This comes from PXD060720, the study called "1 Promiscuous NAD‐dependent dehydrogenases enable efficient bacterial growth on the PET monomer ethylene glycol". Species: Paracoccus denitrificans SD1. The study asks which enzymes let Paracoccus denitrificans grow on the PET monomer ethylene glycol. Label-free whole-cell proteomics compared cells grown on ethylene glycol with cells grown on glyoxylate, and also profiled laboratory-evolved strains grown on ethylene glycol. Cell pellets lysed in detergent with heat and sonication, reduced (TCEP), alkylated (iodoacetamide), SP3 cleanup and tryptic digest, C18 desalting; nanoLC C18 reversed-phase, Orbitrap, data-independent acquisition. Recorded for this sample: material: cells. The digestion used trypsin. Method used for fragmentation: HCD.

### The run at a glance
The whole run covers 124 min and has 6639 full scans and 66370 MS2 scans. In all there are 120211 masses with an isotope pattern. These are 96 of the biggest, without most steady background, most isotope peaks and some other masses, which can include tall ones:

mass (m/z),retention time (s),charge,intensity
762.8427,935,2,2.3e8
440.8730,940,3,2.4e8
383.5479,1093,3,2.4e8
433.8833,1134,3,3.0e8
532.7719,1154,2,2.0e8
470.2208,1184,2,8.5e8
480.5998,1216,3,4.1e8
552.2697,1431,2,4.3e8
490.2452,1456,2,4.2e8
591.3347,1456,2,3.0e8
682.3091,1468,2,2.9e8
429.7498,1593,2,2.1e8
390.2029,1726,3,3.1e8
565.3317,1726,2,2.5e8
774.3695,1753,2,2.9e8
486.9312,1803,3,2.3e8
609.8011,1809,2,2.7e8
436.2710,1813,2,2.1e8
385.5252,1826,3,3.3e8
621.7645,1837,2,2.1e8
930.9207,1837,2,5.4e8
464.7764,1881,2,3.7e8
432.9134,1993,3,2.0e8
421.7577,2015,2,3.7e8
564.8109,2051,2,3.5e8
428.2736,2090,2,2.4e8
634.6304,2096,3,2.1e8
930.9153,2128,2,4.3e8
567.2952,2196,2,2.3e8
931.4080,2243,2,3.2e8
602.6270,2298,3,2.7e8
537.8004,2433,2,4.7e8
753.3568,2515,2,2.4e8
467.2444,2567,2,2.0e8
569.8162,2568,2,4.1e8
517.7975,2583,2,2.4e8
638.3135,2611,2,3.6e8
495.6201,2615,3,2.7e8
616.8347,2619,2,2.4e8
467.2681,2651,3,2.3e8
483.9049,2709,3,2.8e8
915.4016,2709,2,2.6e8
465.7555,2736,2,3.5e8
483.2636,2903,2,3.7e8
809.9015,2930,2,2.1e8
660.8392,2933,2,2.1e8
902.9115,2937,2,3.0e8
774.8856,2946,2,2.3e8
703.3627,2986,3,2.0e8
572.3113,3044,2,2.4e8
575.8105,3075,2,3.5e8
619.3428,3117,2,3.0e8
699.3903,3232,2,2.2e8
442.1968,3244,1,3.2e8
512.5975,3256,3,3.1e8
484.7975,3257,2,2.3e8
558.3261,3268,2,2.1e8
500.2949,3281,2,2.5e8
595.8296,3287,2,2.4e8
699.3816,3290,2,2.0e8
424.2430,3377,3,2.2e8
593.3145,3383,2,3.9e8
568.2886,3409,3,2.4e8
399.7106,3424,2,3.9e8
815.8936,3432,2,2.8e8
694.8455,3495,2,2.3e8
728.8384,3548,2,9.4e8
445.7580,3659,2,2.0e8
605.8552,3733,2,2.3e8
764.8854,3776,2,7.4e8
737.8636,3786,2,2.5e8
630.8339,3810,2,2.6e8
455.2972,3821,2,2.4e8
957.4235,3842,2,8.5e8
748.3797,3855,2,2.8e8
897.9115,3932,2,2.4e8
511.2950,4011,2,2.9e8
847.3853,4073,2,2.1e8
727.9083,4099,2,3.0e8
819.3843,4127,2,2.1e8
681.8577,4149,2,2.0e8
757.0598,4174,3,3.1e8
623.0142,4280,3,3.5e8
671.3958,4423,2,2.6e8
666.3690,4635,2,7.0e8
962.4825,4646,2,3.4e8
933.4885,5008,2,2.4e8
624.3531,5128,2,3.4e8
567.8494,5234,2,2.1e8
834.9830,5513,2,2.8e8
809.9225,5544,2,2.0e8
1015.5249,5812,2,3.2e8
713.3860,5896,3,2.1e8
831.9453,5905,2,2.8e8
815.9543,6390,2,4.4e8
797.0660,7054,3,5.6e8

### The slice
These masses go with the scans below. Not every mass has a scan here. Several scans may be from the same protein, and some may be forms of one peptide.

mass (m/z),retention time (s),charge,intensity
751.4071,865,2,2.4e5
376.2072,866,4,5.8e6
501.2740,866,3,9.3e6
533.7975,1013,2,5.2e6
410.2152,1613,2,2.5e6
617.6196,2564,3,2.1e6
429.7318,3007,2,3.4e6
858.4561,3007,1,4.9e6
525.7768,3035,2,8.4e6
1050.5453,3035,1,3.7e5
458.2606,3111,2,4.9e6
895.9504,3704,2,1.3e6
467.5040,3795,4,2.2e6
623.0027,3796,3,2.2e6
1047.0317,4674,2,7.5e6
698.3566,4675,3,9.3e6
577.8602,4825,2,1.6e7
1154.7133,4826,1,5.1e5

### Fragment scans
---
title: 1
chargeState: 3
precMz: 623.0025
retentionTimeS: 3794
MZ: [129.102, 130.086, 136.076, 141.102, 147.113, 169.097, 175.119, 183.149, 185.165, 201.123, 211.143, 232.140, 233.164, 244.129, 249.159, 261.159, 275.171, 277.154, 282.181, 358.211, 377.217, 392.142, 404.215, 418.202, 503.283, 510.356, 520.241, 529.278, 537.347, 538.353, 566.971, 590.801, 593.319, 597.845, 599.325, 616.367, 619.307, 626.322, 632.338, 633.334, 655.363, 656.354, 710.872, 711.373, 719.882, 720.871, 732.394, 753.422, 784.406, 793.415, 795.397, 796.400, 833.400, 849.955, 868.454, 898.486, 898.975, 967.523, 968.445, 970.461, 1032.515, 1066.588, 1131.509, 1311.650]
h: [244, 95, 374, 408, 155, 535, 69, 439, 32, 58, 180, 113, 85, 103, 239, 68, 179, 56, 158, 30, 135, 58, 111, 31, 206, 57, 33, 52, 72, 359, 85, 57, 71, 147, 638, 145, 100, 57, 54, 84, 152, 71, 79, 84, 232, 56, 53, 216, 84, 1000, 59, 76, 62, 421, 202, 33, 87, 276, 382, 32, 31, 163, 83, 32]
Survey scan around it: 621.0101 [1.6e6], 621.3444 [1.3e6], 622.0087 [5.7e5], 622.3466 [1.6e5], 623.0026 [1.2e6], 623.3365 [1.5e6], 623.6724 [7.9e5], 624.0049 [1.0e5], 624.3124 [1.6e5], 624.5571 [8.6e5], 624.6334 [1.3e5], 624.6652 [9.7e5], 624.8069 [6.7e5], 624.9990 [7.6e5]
Suggested sequence: APIFEDKVVDHIVEGAK
Match probability: 99%
Runners-up: none found
Marked peaks:
y1-H2O 129.102
y1-NH3 130.086
a2 141.102
y1 147.113
b2 169.097
int(PI-CO) 183.149
y2-NH3 201.123
int(PI) 211.143
int(IF-CO) 233.164
int(DK) 244.129
int(IF) 261.159
y3 275.171
b3 282.181
int(PIF) 358.211
y7²⁺ 377.217
int(FED) 392.142
y4 404.215
y5 503.283
int(FEDK) 520.241
y14³⁺ 529.278
y15³⁺ 566.971
y11²⁺ 597.845
y16³⁺ 599.325
y6 616.367
b11²⁺ 626.322
y12²⁺ 655.363
y13-H2O²⁺ 710.872
y13-NH3²⁺ 711.373
y13²⁺ 719.882
b13²⁺ 732.394
y7 753.422
y14-H2O²⁺ 784.406
y14²⁺ 793.415
y15²⁺ 849.955
y8 868.454
y16²⁺ 898.486
y9 967.523
y10 1066.588

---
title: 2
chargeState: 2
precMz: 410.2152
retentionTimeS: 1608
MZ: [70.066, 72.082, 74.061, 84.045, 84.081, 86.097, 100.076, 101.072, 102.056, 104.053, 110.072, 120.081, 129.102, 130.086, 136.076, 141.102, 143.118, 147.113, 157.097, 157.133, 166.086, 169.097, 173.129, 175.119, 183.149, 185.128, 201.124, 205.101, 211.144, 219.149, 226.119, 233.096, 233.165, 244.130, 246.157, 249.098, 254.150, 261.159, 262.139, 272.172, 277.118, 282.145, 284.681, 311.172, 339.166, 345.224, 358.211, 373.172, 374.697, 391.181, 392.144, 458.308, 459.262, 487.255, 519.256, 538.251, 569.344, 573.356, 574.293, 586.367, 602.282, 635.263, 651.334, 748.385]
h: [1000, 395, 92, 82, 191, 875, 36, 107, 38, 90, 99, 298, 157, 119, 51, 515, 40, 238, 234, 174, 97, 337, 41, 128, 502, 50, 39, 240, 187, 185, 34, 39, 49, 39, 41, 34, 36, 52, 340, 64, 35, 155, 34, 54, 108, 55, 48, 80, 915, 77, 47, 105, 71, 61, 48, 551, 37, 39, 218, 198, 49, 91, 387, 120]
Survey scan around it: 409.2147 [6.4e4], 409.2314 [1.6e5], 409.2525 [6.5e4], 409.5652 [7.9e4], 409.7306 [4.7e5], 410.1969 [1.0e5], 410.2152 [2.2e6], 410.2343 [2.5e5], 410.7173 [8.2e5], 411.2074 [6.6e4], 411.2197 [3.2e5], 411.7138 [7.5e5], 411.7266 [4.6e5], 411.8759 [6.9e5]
Relative to scan 1, this peptide measures about 1047.57 Da lighter. Shared peaks include scan 1's b2 and y1. Moved by the same mass, divided by the ion's charge: that scan's y16²⁺ to 374.697 (y6²⁺ here).
Suggested sequence: APIFEDK
Match probability: 99%
Runners-up: none found
Marked peaks:
immonium P 70.066
immonium E-H2O 84.045
immonium K-NH3 84.081
immonium L/I 86.097
immonium E 102.056
immonium F 120.081
y1-H2O 129.102
y1-NH3 130.086
a2 141.102
y1 147.113
b2 169.097
int(PI-CO) 183.149
int(PI) 211.144
int(IF-CO) 233.165
y2-H2O 244.130
int(IF) 261.159
y2 262.139
int(FE) 277.118
int(PIF) 358.211
y3-H2O 373.172
y6²⁺ 374.697
y3 391.181
int(FED) 392.144
int(PIFE) 487.255
y4 538.251
int(PIFED) 602.282
y5 651.334
y6 748.385

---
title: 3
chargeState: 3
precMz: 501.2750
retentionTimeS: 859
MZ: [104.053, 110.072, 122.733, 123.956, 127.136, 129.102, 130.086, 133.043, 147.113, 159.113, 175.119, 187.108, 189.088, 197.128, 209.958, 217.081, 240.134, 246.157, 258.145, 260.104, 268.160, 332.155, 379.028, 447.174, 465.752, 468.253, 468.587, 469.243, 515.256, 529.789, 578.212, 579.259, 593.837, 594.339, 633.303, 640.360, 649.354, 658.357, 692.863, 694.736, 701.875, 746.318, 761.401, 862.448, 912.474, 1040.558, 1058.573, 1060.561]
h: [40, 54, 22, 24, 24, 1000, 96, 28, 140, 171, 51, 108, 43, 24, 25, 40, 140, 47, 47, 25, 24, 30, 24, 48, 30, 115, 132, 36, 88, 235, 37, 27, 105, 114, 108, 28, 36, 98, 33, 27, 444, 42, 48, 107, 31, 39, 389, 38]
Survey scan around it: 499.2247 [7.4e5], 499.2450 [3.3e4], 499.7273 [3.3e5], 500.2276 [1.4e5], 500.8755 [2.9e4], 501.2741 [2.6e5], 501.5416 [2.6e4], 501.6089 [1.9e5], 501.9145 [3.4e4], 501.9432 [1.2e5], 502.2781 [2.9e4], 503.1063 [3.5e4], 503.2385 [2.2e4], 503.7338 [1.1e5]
Suggested sequence: VSEKPVTKDELEK
Match probability: 99%
Runners-up: none found
Marked peaks:
y1-H2O 129.102
y1-NH3 130.086
y1 147.113
a2 159.113
b2 187.108
int(SE-CO) 189.088
int(PV) 197.128
int(SE) 217.081
y2-H2O 258.145
y12³⁺ 468.253
y12³⁺+i 468.587
y9²⁺ 529.789
y10²⁺ 593.837
y10²⁺+i 594.339
y5 633.303
b6 640.360
y11-H2O²⁺ 649.354
y11²⁺ 658.357
y12-H2O²⁺ 692.863
y12²⁺ 701.875
y6 761.401
y7 862.448
y9-H2O 1040.558
y9 1058.573

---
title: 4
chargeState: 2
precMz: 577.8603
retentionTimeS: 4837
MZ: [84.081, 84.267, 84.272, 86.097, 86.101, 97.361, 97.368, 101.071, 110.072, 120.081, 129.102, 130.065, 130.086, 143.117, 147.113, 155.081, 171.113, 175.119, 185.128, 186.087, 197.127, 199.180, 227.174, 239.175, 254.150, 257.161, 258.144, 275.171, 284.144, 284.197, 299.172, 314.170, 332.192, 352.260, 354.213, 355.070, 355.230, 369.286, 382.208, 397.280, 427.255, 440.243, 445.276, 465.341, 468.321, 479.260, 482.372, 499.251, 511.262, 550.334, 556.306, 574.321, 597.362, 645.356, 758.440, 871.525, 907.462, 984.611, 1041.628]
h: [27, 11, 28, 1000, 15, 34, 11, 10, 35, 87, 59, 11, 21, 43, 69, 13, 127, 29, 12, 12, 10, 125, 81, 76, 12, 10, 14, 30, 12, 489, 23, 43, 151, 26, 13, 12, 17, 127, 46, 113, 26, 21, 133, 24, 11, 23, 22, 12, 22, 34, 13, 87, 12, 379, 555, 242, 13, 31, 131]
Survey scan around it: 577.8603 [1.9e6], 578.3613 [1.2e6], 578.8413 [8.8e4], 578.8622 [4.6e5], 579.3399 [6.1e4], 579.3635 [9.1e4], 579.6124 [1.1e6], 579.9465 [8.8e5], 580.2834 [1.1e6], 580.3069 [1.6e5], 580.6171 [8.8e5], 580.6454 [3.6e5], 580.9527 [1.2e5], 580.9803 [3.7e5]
Suggested sequence: LGLLLAEIGQK
Match probability: 99%
Runners-up: none found
Marked peaks:
immonium K-NH3 84.081
immonium L/I 86.097
immonium Q 101.071
y1-H2O 129.102
y1-NH3 130.086
a2 143.117
y1 147.113
b2 171.113
int(LA) 185.128
int(GQ) 186.087
int(LL-CO) 199.180
int(LL) 227.174
y2-H2O 257.161
y2-NH3 258.144
y2 275.171
b3 284.197
int(IGQ) 299.172
int(LAE) 314.170
y3 332.192
a4 369.286
b4 397.280
int(LLAE) 427.255
y4 445.276
y5-H2O 556.306
y5 574.321
y6 645.356
y7 758.440
y8 871.525
y9 984.611
y10 1041.628

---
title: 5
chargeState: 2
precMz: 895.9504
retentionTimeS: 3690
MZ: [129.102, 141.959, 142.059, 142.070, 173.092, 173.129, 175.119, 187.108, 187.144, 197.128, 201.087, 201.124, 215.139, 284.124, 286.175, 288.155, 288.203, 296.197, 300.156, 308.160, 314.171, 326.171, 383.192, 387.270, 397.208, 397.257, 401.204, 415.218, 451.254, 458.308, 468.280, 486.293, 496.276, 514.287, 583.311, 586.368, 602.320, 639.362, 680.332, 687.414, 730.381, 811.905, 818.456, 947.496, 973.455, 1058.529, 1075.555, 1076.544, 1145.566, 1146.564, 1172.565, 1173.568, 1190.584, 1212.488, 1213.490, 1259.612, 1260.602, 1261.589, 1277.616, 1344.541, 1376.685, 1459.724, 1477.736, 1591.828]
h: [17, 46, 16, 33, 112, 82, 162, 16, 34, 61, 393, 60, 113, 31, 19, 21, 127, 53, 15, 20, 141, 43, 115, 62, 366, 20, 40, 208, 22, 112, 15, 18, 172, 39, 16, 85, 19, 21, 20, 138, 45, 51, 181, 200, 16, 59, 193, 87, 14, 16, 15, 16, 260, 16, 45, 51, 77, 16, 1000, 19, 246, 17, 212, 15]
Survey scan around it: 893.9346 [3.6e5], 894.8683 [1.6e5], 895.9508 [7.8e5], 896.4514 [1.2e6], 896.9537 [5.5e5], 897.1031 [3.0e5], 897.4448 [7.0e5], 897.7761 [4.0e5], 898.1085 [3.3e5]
Suggested sequence: AEITVSDQEMTQAVLR
Match probability: 99%
Runners-up: none found
Marked peaks:
a2 173.092
int(TV-CO) 173.129
y1 175.119
int(VS) 187.108
int(IT-CO) 187.144
int(IT-H2O) 197.128
b2 201.087
int(TV) 201.124
int(IT) 215.139
a3 286.175
int(TVS) 288.155
y2 288.203
b3 314.171
y3 387.270
b4-H2O 397.208
b4 415.218
y4 458.308
a5 486.293
b5-H2O 496.276
b5 514.287
b6-H2O 583.311
y5 586.368
y12-NH3²⁺ 680.332
y6 687.414
y7 818.456
y8 947.496
b9 973.455
y9-NH3 1058.529
y9 1075.555
y10-H2O 1172.565
y10-H2O+i 1173.568
y10 1190.584
y11-H2O 1259.612
y11 1277.616
y12 1376.685
y13-H2O 1459.724
y13 1477.736

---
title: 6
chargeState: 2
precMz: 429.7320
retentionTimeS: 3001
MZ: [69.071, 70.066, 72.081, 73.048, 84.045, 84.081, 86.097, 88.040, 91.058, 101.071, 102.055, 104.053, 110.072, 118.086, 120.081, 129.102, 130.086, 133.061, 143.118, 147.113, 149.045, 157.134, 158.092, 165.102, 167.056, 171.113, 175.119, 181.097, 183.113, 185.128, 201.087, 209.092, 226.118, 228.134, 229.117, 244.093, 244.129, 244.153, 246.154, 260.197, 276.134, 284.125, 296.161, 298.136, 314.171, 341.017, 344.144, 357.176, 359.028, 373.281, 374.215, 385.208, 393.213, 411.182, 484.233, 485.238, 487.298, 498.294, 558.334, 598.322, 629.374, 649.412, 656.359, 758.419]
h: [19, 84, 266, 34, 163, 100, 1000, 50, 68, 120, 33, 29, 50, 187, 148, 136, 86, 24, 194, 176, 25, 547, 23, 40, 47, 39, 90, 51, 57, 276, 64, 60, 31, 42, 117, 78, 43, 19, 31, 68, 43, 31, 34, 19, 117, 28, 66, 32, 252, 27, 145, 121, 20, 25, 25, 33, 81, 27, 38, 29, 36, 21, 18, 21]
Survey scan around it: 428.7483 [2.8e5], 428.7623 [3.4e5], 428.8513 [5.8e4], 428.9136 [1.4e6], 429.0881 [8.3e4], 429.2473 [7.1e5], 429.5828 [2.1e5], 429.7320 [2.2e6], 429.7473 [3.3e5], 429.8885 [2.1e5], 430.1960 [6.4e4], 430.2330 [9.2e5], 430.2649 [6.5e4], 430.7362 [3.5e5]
Suggested sequence: AIEALDQV
Match probability: 98%
Runners-up: none found
Marked peaks:
immonium V 72.081
immonium E-H2O 84.045
immonium L/I 86.097
immonium D 88.040
immonium Q 101.071
immonium E 102.055
y1 118.086
a2 157.134
b2 185.128
int(EA) 201.087
y2-H2O 228.134
y2-NH3 229.117
int(DQ) 244.093
b3-H2O 296.161
b3 314.171
y3-NH3 344.144
int(LDQ) 357.176
b4 385.208
b5 498.294

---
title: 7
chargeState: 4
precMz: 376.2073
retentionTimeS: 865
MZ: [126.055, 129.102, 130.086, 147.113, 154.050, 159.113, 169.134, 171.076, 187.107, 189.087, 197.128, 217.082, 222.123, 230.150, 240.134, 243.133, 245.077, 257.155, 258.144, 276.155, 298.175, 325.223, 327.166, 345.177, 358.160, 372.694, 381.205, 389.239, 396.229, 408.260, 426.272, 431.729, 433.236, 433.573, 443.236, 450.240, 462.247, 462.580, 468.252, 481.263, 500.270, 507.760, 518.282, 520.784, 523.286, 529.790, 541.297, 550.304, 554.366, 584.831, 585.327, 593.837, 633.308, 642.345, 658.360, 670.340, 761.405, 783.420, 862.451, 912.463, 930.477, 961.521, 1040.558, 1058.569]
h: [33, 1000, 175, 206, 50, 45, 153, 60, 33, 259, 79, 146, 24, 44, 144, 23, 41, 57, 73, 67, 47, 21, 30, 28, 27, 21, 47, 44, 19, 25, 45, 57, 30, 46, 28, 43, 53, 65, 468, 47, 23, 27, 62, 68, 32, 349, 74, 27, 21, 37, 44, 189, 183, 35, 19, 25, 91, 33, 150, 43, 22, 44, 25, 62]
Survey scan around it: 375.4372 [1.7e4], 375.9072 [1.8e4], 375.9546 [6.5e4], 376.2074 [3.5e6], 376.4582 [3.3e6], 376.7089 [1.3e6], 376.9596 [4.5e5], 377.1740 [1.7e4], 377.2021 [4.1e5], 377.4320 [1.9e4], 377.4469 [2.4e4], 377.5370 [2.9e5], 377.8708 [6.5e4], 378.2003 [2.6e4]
Same neutral mass as scan 3, at another charge and at about the same time. Shared peaks include scan 3's y5, y6, y7, y9, y9²⁺, y10²⁺, y11²⁺ and y12³⁺.
Suggested sequence: VSEKPVTKDELEK
Match probability: 99%
Runners-up: none found
Marked peaks:
y1-H2O 129.102
y1-NH3 130.086
y1 147.113
a2 159.113
int(PV-CO) 169.134
b2 187.107
int(SE-CO) 189.087
int(PV) 197.128
int(SE) 217.082
int(TK) 230.150
int(EL) 243.133
int(DE) 245.077
y2-H2O 258.144
y2 276.155
int(PVT) 298.175
int(KPV) 325.223
int(SEK-H2O) 327.166
int(SEK) 345.177
int(DEL) 358.160
y6-NH3²⁺ 372.694
y6²⁺ 381.205
y3 389.239
y10³⁺ 396.229
int(KPVT) 426.272
y7²⁺ 431.729
y12³⁺ 468.252
y8²⁺ 481.263
y4-H2O 500.270
y4 518.282
y9-H2O²⁺ 520.784
b5-H2O 523.286
y9²⁺ 529.790
b5 541.297
y10-H2O²⁺ 584.831
y10-NH3²⁺ 585.327
y10²⁺ 593.837
y5 633.308
y11²⁺ 658.360
int(PVTKDE) 670.340
y6 761.405
y7 862.451
y8 961.521
y9-H2O 1040.558
y9 1058.569

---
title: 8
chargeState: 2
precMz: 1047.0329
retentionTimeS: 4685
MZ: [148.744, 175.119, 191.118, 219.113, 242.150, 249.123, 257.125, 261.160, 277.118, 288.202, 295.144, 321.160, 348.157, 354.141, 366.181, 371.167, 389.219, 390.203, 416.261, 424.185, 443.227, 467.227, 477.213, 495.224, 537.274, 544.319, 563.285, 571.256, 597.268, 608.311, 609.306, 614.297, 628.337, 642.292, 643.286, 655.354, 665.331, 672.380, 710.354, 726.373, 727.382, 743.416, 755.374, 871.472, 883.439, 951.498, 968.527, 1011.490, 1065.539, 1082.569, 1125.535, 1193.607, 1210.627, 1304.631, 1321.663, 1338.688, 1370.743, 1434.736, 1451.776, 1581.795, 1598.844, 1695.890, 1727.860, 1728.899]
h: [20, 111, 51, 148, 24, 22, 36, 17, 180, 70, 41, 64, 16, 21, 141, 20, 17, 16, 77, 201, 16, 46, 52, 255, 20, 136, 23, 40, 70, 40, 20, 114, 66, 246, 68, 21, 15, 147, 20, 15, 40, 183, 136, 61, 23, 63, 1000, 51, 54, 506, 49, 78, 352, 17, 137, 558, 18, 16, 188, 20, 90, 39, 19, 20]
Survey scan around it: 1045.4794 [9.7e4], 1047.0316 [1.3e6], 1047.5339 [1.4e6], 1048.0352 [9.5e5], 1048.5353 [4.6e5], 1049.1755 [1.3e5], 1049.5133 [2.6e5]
Suggested sequence: AFFEFIQQNPQAQQQLR
Match probability: 99%
Runners-up: none found
Marked peaks:
y1 175.119
a2 191.118
b2 219.113
int(IQ) 242.150
int(FE-CO) 249.123
int(QQ) 257.125
int(FI) 261.160
int(FE) 277.118
y2 288.202
int(FF) 295.144
b3 366.181
int(QQN) 371.167
int(FIQ) 389.219
int(EFI) 390.203
y3 416.261
int(FFE) 424.185
a4 467.227
b4-H2O 477.213
b4 495.224
int(FEFI) 537.274
y4 544.319
int(FFEF) 571.256
a5 614.297
b5 642.292
y5-NH3 655.354
y5 672.380
a6 727.382
y6 743.416
b6 755.374
y7 871.472
b7 883.439
y8-NH3 951.498
y8 968.527
b8 1011.490
y9-NH3 1065.539
y9 1082.569
b9 1125.535
y10-NH3 1193.607
y10 1210.627
y11-NH3 1321.663
y11 1338.688
y12-NH3 1434.736
y12 1451.776
y13 1598.844

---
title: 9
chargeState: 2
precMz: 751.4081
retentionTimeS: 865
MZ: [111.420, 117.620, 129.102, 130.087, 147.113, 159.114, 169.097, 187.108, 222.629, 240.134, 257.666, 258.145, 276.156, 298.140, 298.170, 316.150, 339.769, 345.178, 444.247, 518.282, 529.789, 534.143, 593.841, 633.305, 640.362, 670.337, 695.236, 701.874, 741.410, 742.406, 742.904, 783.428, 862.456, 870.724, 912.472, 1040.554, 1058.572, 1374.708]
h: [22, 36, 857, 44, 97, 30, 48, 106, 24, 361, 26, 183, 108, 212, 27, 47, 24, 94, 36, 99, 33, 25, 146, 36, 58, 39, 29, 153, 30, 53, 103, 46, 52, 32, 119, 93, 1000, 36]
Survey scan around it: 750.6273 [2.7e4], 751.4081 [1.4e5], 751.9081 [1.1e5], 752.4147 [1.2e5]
Same neutral mass as scan 3, at another charge and at about the same time. Recurring here: that scan's b6, y1, y5, y7, y9, y9²⁺, y10²⁺ and y12²⁺.
Suggested sequence: VSEKPVTKDELEK
Match probability: 99%
Runners-up: none found
Marked peaks:
y1-H2O 129.102
y1-NH3 130.087
y1 147.113
a2 159.114
b2-H2O 169.097
b2 187.108
y2-H2O 258.145
y2 276.156
b3-H2O 298.140
b3 316.150
int(SEK) 345.178
b4 444.247
y4 518.282
y9²⁺ 529.789
y10²⁺ 593.841
y5 633.305
b6 640.362
int(PVTKDE) 670.337
y12²⁺ 701.874
b7 741.410
precursor-H2O²⁺ 742.406
precursor-NH3²⁺ 742.904
y7 862.456
y9-H2O 1040.554
y9 1058.572

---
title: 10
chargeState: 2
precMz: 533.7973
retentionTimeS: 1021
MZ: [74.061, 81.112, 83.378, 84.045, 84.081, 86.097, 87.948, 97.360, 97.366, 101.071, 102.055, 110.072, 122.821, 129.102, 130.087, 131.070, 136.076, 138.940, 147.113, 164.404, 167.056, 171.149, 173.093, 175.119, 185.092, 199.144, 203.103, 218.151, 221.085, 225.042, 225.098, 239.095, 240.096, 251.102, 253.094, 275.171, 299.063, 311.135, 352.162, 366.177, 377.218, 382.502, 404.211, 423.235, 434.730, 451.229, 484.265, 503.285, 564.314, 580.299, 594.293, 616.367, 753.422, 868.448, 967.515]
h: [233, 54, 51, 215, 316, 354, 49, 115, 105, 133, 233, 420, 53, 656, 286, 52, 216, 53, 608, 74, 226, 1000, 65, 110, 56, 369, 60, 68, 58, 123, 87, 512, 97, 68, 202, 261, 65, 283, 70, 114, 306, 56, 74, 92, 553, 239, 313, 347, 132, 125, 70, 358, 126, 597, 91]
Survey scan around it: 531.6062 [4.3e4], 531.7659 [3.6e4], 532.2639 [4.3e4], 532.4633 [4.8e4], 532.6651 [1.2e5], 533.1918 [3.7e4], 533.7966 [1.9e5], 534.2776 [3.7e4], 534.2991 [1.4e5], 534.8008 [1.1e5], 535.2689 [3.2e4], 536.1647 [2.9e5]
Compared with scan 1, this peptide measures about 800.41 Da lighter. Shared peaks include that scan's y3, y4, y5, y6, y7, y7²⁺, y8 and y9.
Suggested sequence: VVDHIVEGAK
Match probability: 99%
Runners-up: none found
Marked peaks:
immonium E-H2O 84.045
immonium K-NH3 84.081
immonium L/I 86.097
immonium E 102.055
immonium H 110.072
y1-H2O 129.102
y1-NH3 130.087
y1 147.113
a2 171.149
b2 199.144
y2 218.151
int(DH-CO) 225.098
int(DH) 253.094
y3 275.171
int(VDH) 352.162
int(DHI) 366.177
y7²⁺ 377.218
y4 404.211
a4 423.235
y8²⁺ 434.730
b4 451.229
y9²⁺ 484.265
y5 503.285
b5 564.314
y6 616.367
y7 753.422
y8 868.448
y9 967.515

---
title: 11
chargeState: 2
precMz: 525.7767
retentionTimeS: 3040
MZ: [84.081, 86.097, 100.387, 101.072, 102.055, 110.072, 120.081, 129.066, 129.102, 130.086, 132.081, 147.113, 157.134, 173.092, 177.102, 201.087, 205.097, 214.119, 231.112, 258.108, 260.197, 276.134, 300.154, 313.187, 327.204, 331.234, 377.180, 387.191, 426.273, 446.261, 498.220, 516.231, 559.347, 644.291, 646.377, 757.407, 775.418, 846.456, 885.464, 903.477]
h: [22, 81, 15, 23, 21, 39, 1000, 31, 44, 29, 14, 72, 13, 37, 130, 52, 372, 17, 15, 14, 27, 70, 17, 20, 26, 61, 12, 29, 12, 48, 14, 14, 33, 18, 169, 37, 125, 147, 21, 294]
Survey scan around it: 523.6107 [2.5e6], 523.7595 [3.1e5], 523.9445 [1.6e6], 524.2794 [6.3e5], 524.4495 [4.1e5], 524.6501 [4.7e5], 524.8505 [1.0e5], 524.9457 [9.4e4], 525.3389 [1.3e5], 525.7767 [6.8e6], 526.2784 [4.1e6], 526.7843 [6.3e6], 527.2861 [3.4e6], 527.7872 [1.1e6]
Suggested sequence: FGAESLDALK
Match probability: 99%
Runners-up: none found
Marked peaks:
immonium K-NH3 84.081
immonium L/I 86.097
int(GA-CO) 101.072
immonium E 102.055
immonium F 120.081
int(GA) 129.066
y1-H2O 129.102
y1-NH3 130.086
y1 147.113
int(AE-CO) 173.092
a2 177.102
int(AE) 201.087
b2 205.097
int(GAE) 258.108
y2 260.197
b3 276.134
int(LDA) 300.154
y3 331.234
y4 446.261
y5 559.347
y6 646.377
y7-H2O 757.407
y7 775.418
y8 846.456
y9-H2O 885.464
y9 903.477

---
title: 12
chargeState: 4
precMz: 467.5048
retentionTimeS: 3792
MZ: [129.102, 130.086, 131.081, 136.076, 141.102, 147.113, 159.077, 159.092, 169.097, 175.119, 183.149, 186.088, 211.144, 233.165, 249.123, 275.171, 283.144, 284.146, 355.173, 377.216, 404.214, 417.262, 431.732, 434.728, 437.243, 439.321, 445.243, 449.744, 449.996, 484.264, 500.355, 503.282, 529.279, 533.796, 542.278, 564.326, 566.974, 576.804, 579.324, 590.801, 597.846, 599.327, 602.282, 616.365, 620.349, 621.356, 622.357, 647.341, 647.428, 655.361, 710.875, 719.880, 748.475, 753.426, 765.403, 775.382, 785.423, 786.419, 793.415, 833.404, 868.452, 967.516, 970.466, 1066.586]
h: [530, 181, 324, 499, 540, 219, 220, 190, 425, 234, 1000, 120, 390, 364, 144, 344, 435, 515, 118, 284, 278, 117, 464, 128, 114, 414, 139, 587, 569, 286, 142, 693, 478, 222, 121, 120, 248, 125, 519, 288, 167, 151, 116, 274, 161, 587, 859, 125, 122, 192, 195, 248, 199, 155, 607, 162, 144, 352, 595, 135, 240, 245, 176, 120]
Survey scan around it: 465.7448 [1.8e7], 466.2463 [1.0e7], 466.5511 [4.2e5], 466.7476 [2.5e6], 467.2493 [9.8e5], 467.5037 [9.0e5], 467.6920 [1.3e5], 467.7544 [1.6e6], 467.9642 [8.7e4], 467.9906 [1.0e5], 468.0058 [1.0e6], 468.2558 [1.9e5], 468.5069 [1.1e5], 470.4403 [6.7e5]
Same neutral mass as scan 1, in a different charge state and at about the same time. Recurring here: that scan's y10, y11²⁺, y12²⁺, y13²⁺, y14²⁺, y14³⁺, y15³⁺ and y16³⁺.
Suggested sequence: APIFEDKVVDHIVEGAK
Match probability: 99%
Runners-up: none found
Marked peaks:
y1-H2O 129.102
y1-NH3 130.086
a2 141.102
y1 147.113
b2 169.097
y3 275.171
y7²⁺ 377.216
y4 404.214
y8²⁺ 434.728
y12³⁺ 437.243
y16⁴⁺ 449.744
y16⁴⁺+i 449.996
y9²⁺ 484.264
y5 503.282
y14³⁺ 529.279
y10²⁺ 533.796
y15³⁺ 566.974
y11²⁺ 597.846
y16³⁺ 599.327
int(PIFED) 602.282
y6 616.365
y12²⁺ 655.361
y13-H2O²⁺ 710.875
y13²⁺ 719.880
y7 753.426
y14²⁺ 793.415
y8 868.452
y9 967.516
y10 1066.586

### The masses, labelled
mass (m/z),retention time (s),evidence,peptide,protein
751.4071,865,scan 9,VSEKPVTKDELEK,tig
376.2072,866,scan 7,VSEKPVTKDELEK,tig
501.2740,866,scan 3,VSEKPVTKDELEK,tig
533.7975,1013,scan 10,VVDHIVEGAK,tig
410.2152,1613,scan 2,APIFEDK,tig
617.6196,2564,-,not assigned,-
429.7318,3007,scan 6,AIEALDQV,tig
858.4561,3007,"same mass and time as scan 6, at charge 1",AIEALDQV,tig
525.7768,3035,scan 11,FGAESLDALK,tig
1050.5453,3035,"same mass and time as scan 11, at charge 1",FGAESLDALK,tig
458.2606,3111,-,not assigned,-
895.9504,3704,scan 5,AEITVSDQEMTQAVLR,tig
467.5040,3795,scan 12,APIFEDKVVDHIVEGAK,tig
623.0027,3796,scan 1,APIFEDKVVDHIVEGAK,tig
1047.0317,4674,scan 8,AFFEFIQQNPQAQQQLR,tig
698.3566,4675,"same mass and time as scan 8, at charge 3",AFFEFIQQNPQAQQQLR,tig
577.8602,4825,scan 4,LGLLLAEIGQK,tig
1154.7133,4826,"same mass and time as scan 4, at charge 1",LGLLLAEIGQK,tig

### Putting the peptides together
- Scans 1, 2, 3, 4, 5, 6, 7, 8, 9, 10, 11 and 12: 9 peptides of Trigger factor (tig, A1B0F4). These scans cover residues 261-270, 353-379 and 390-444 of its 444 residues.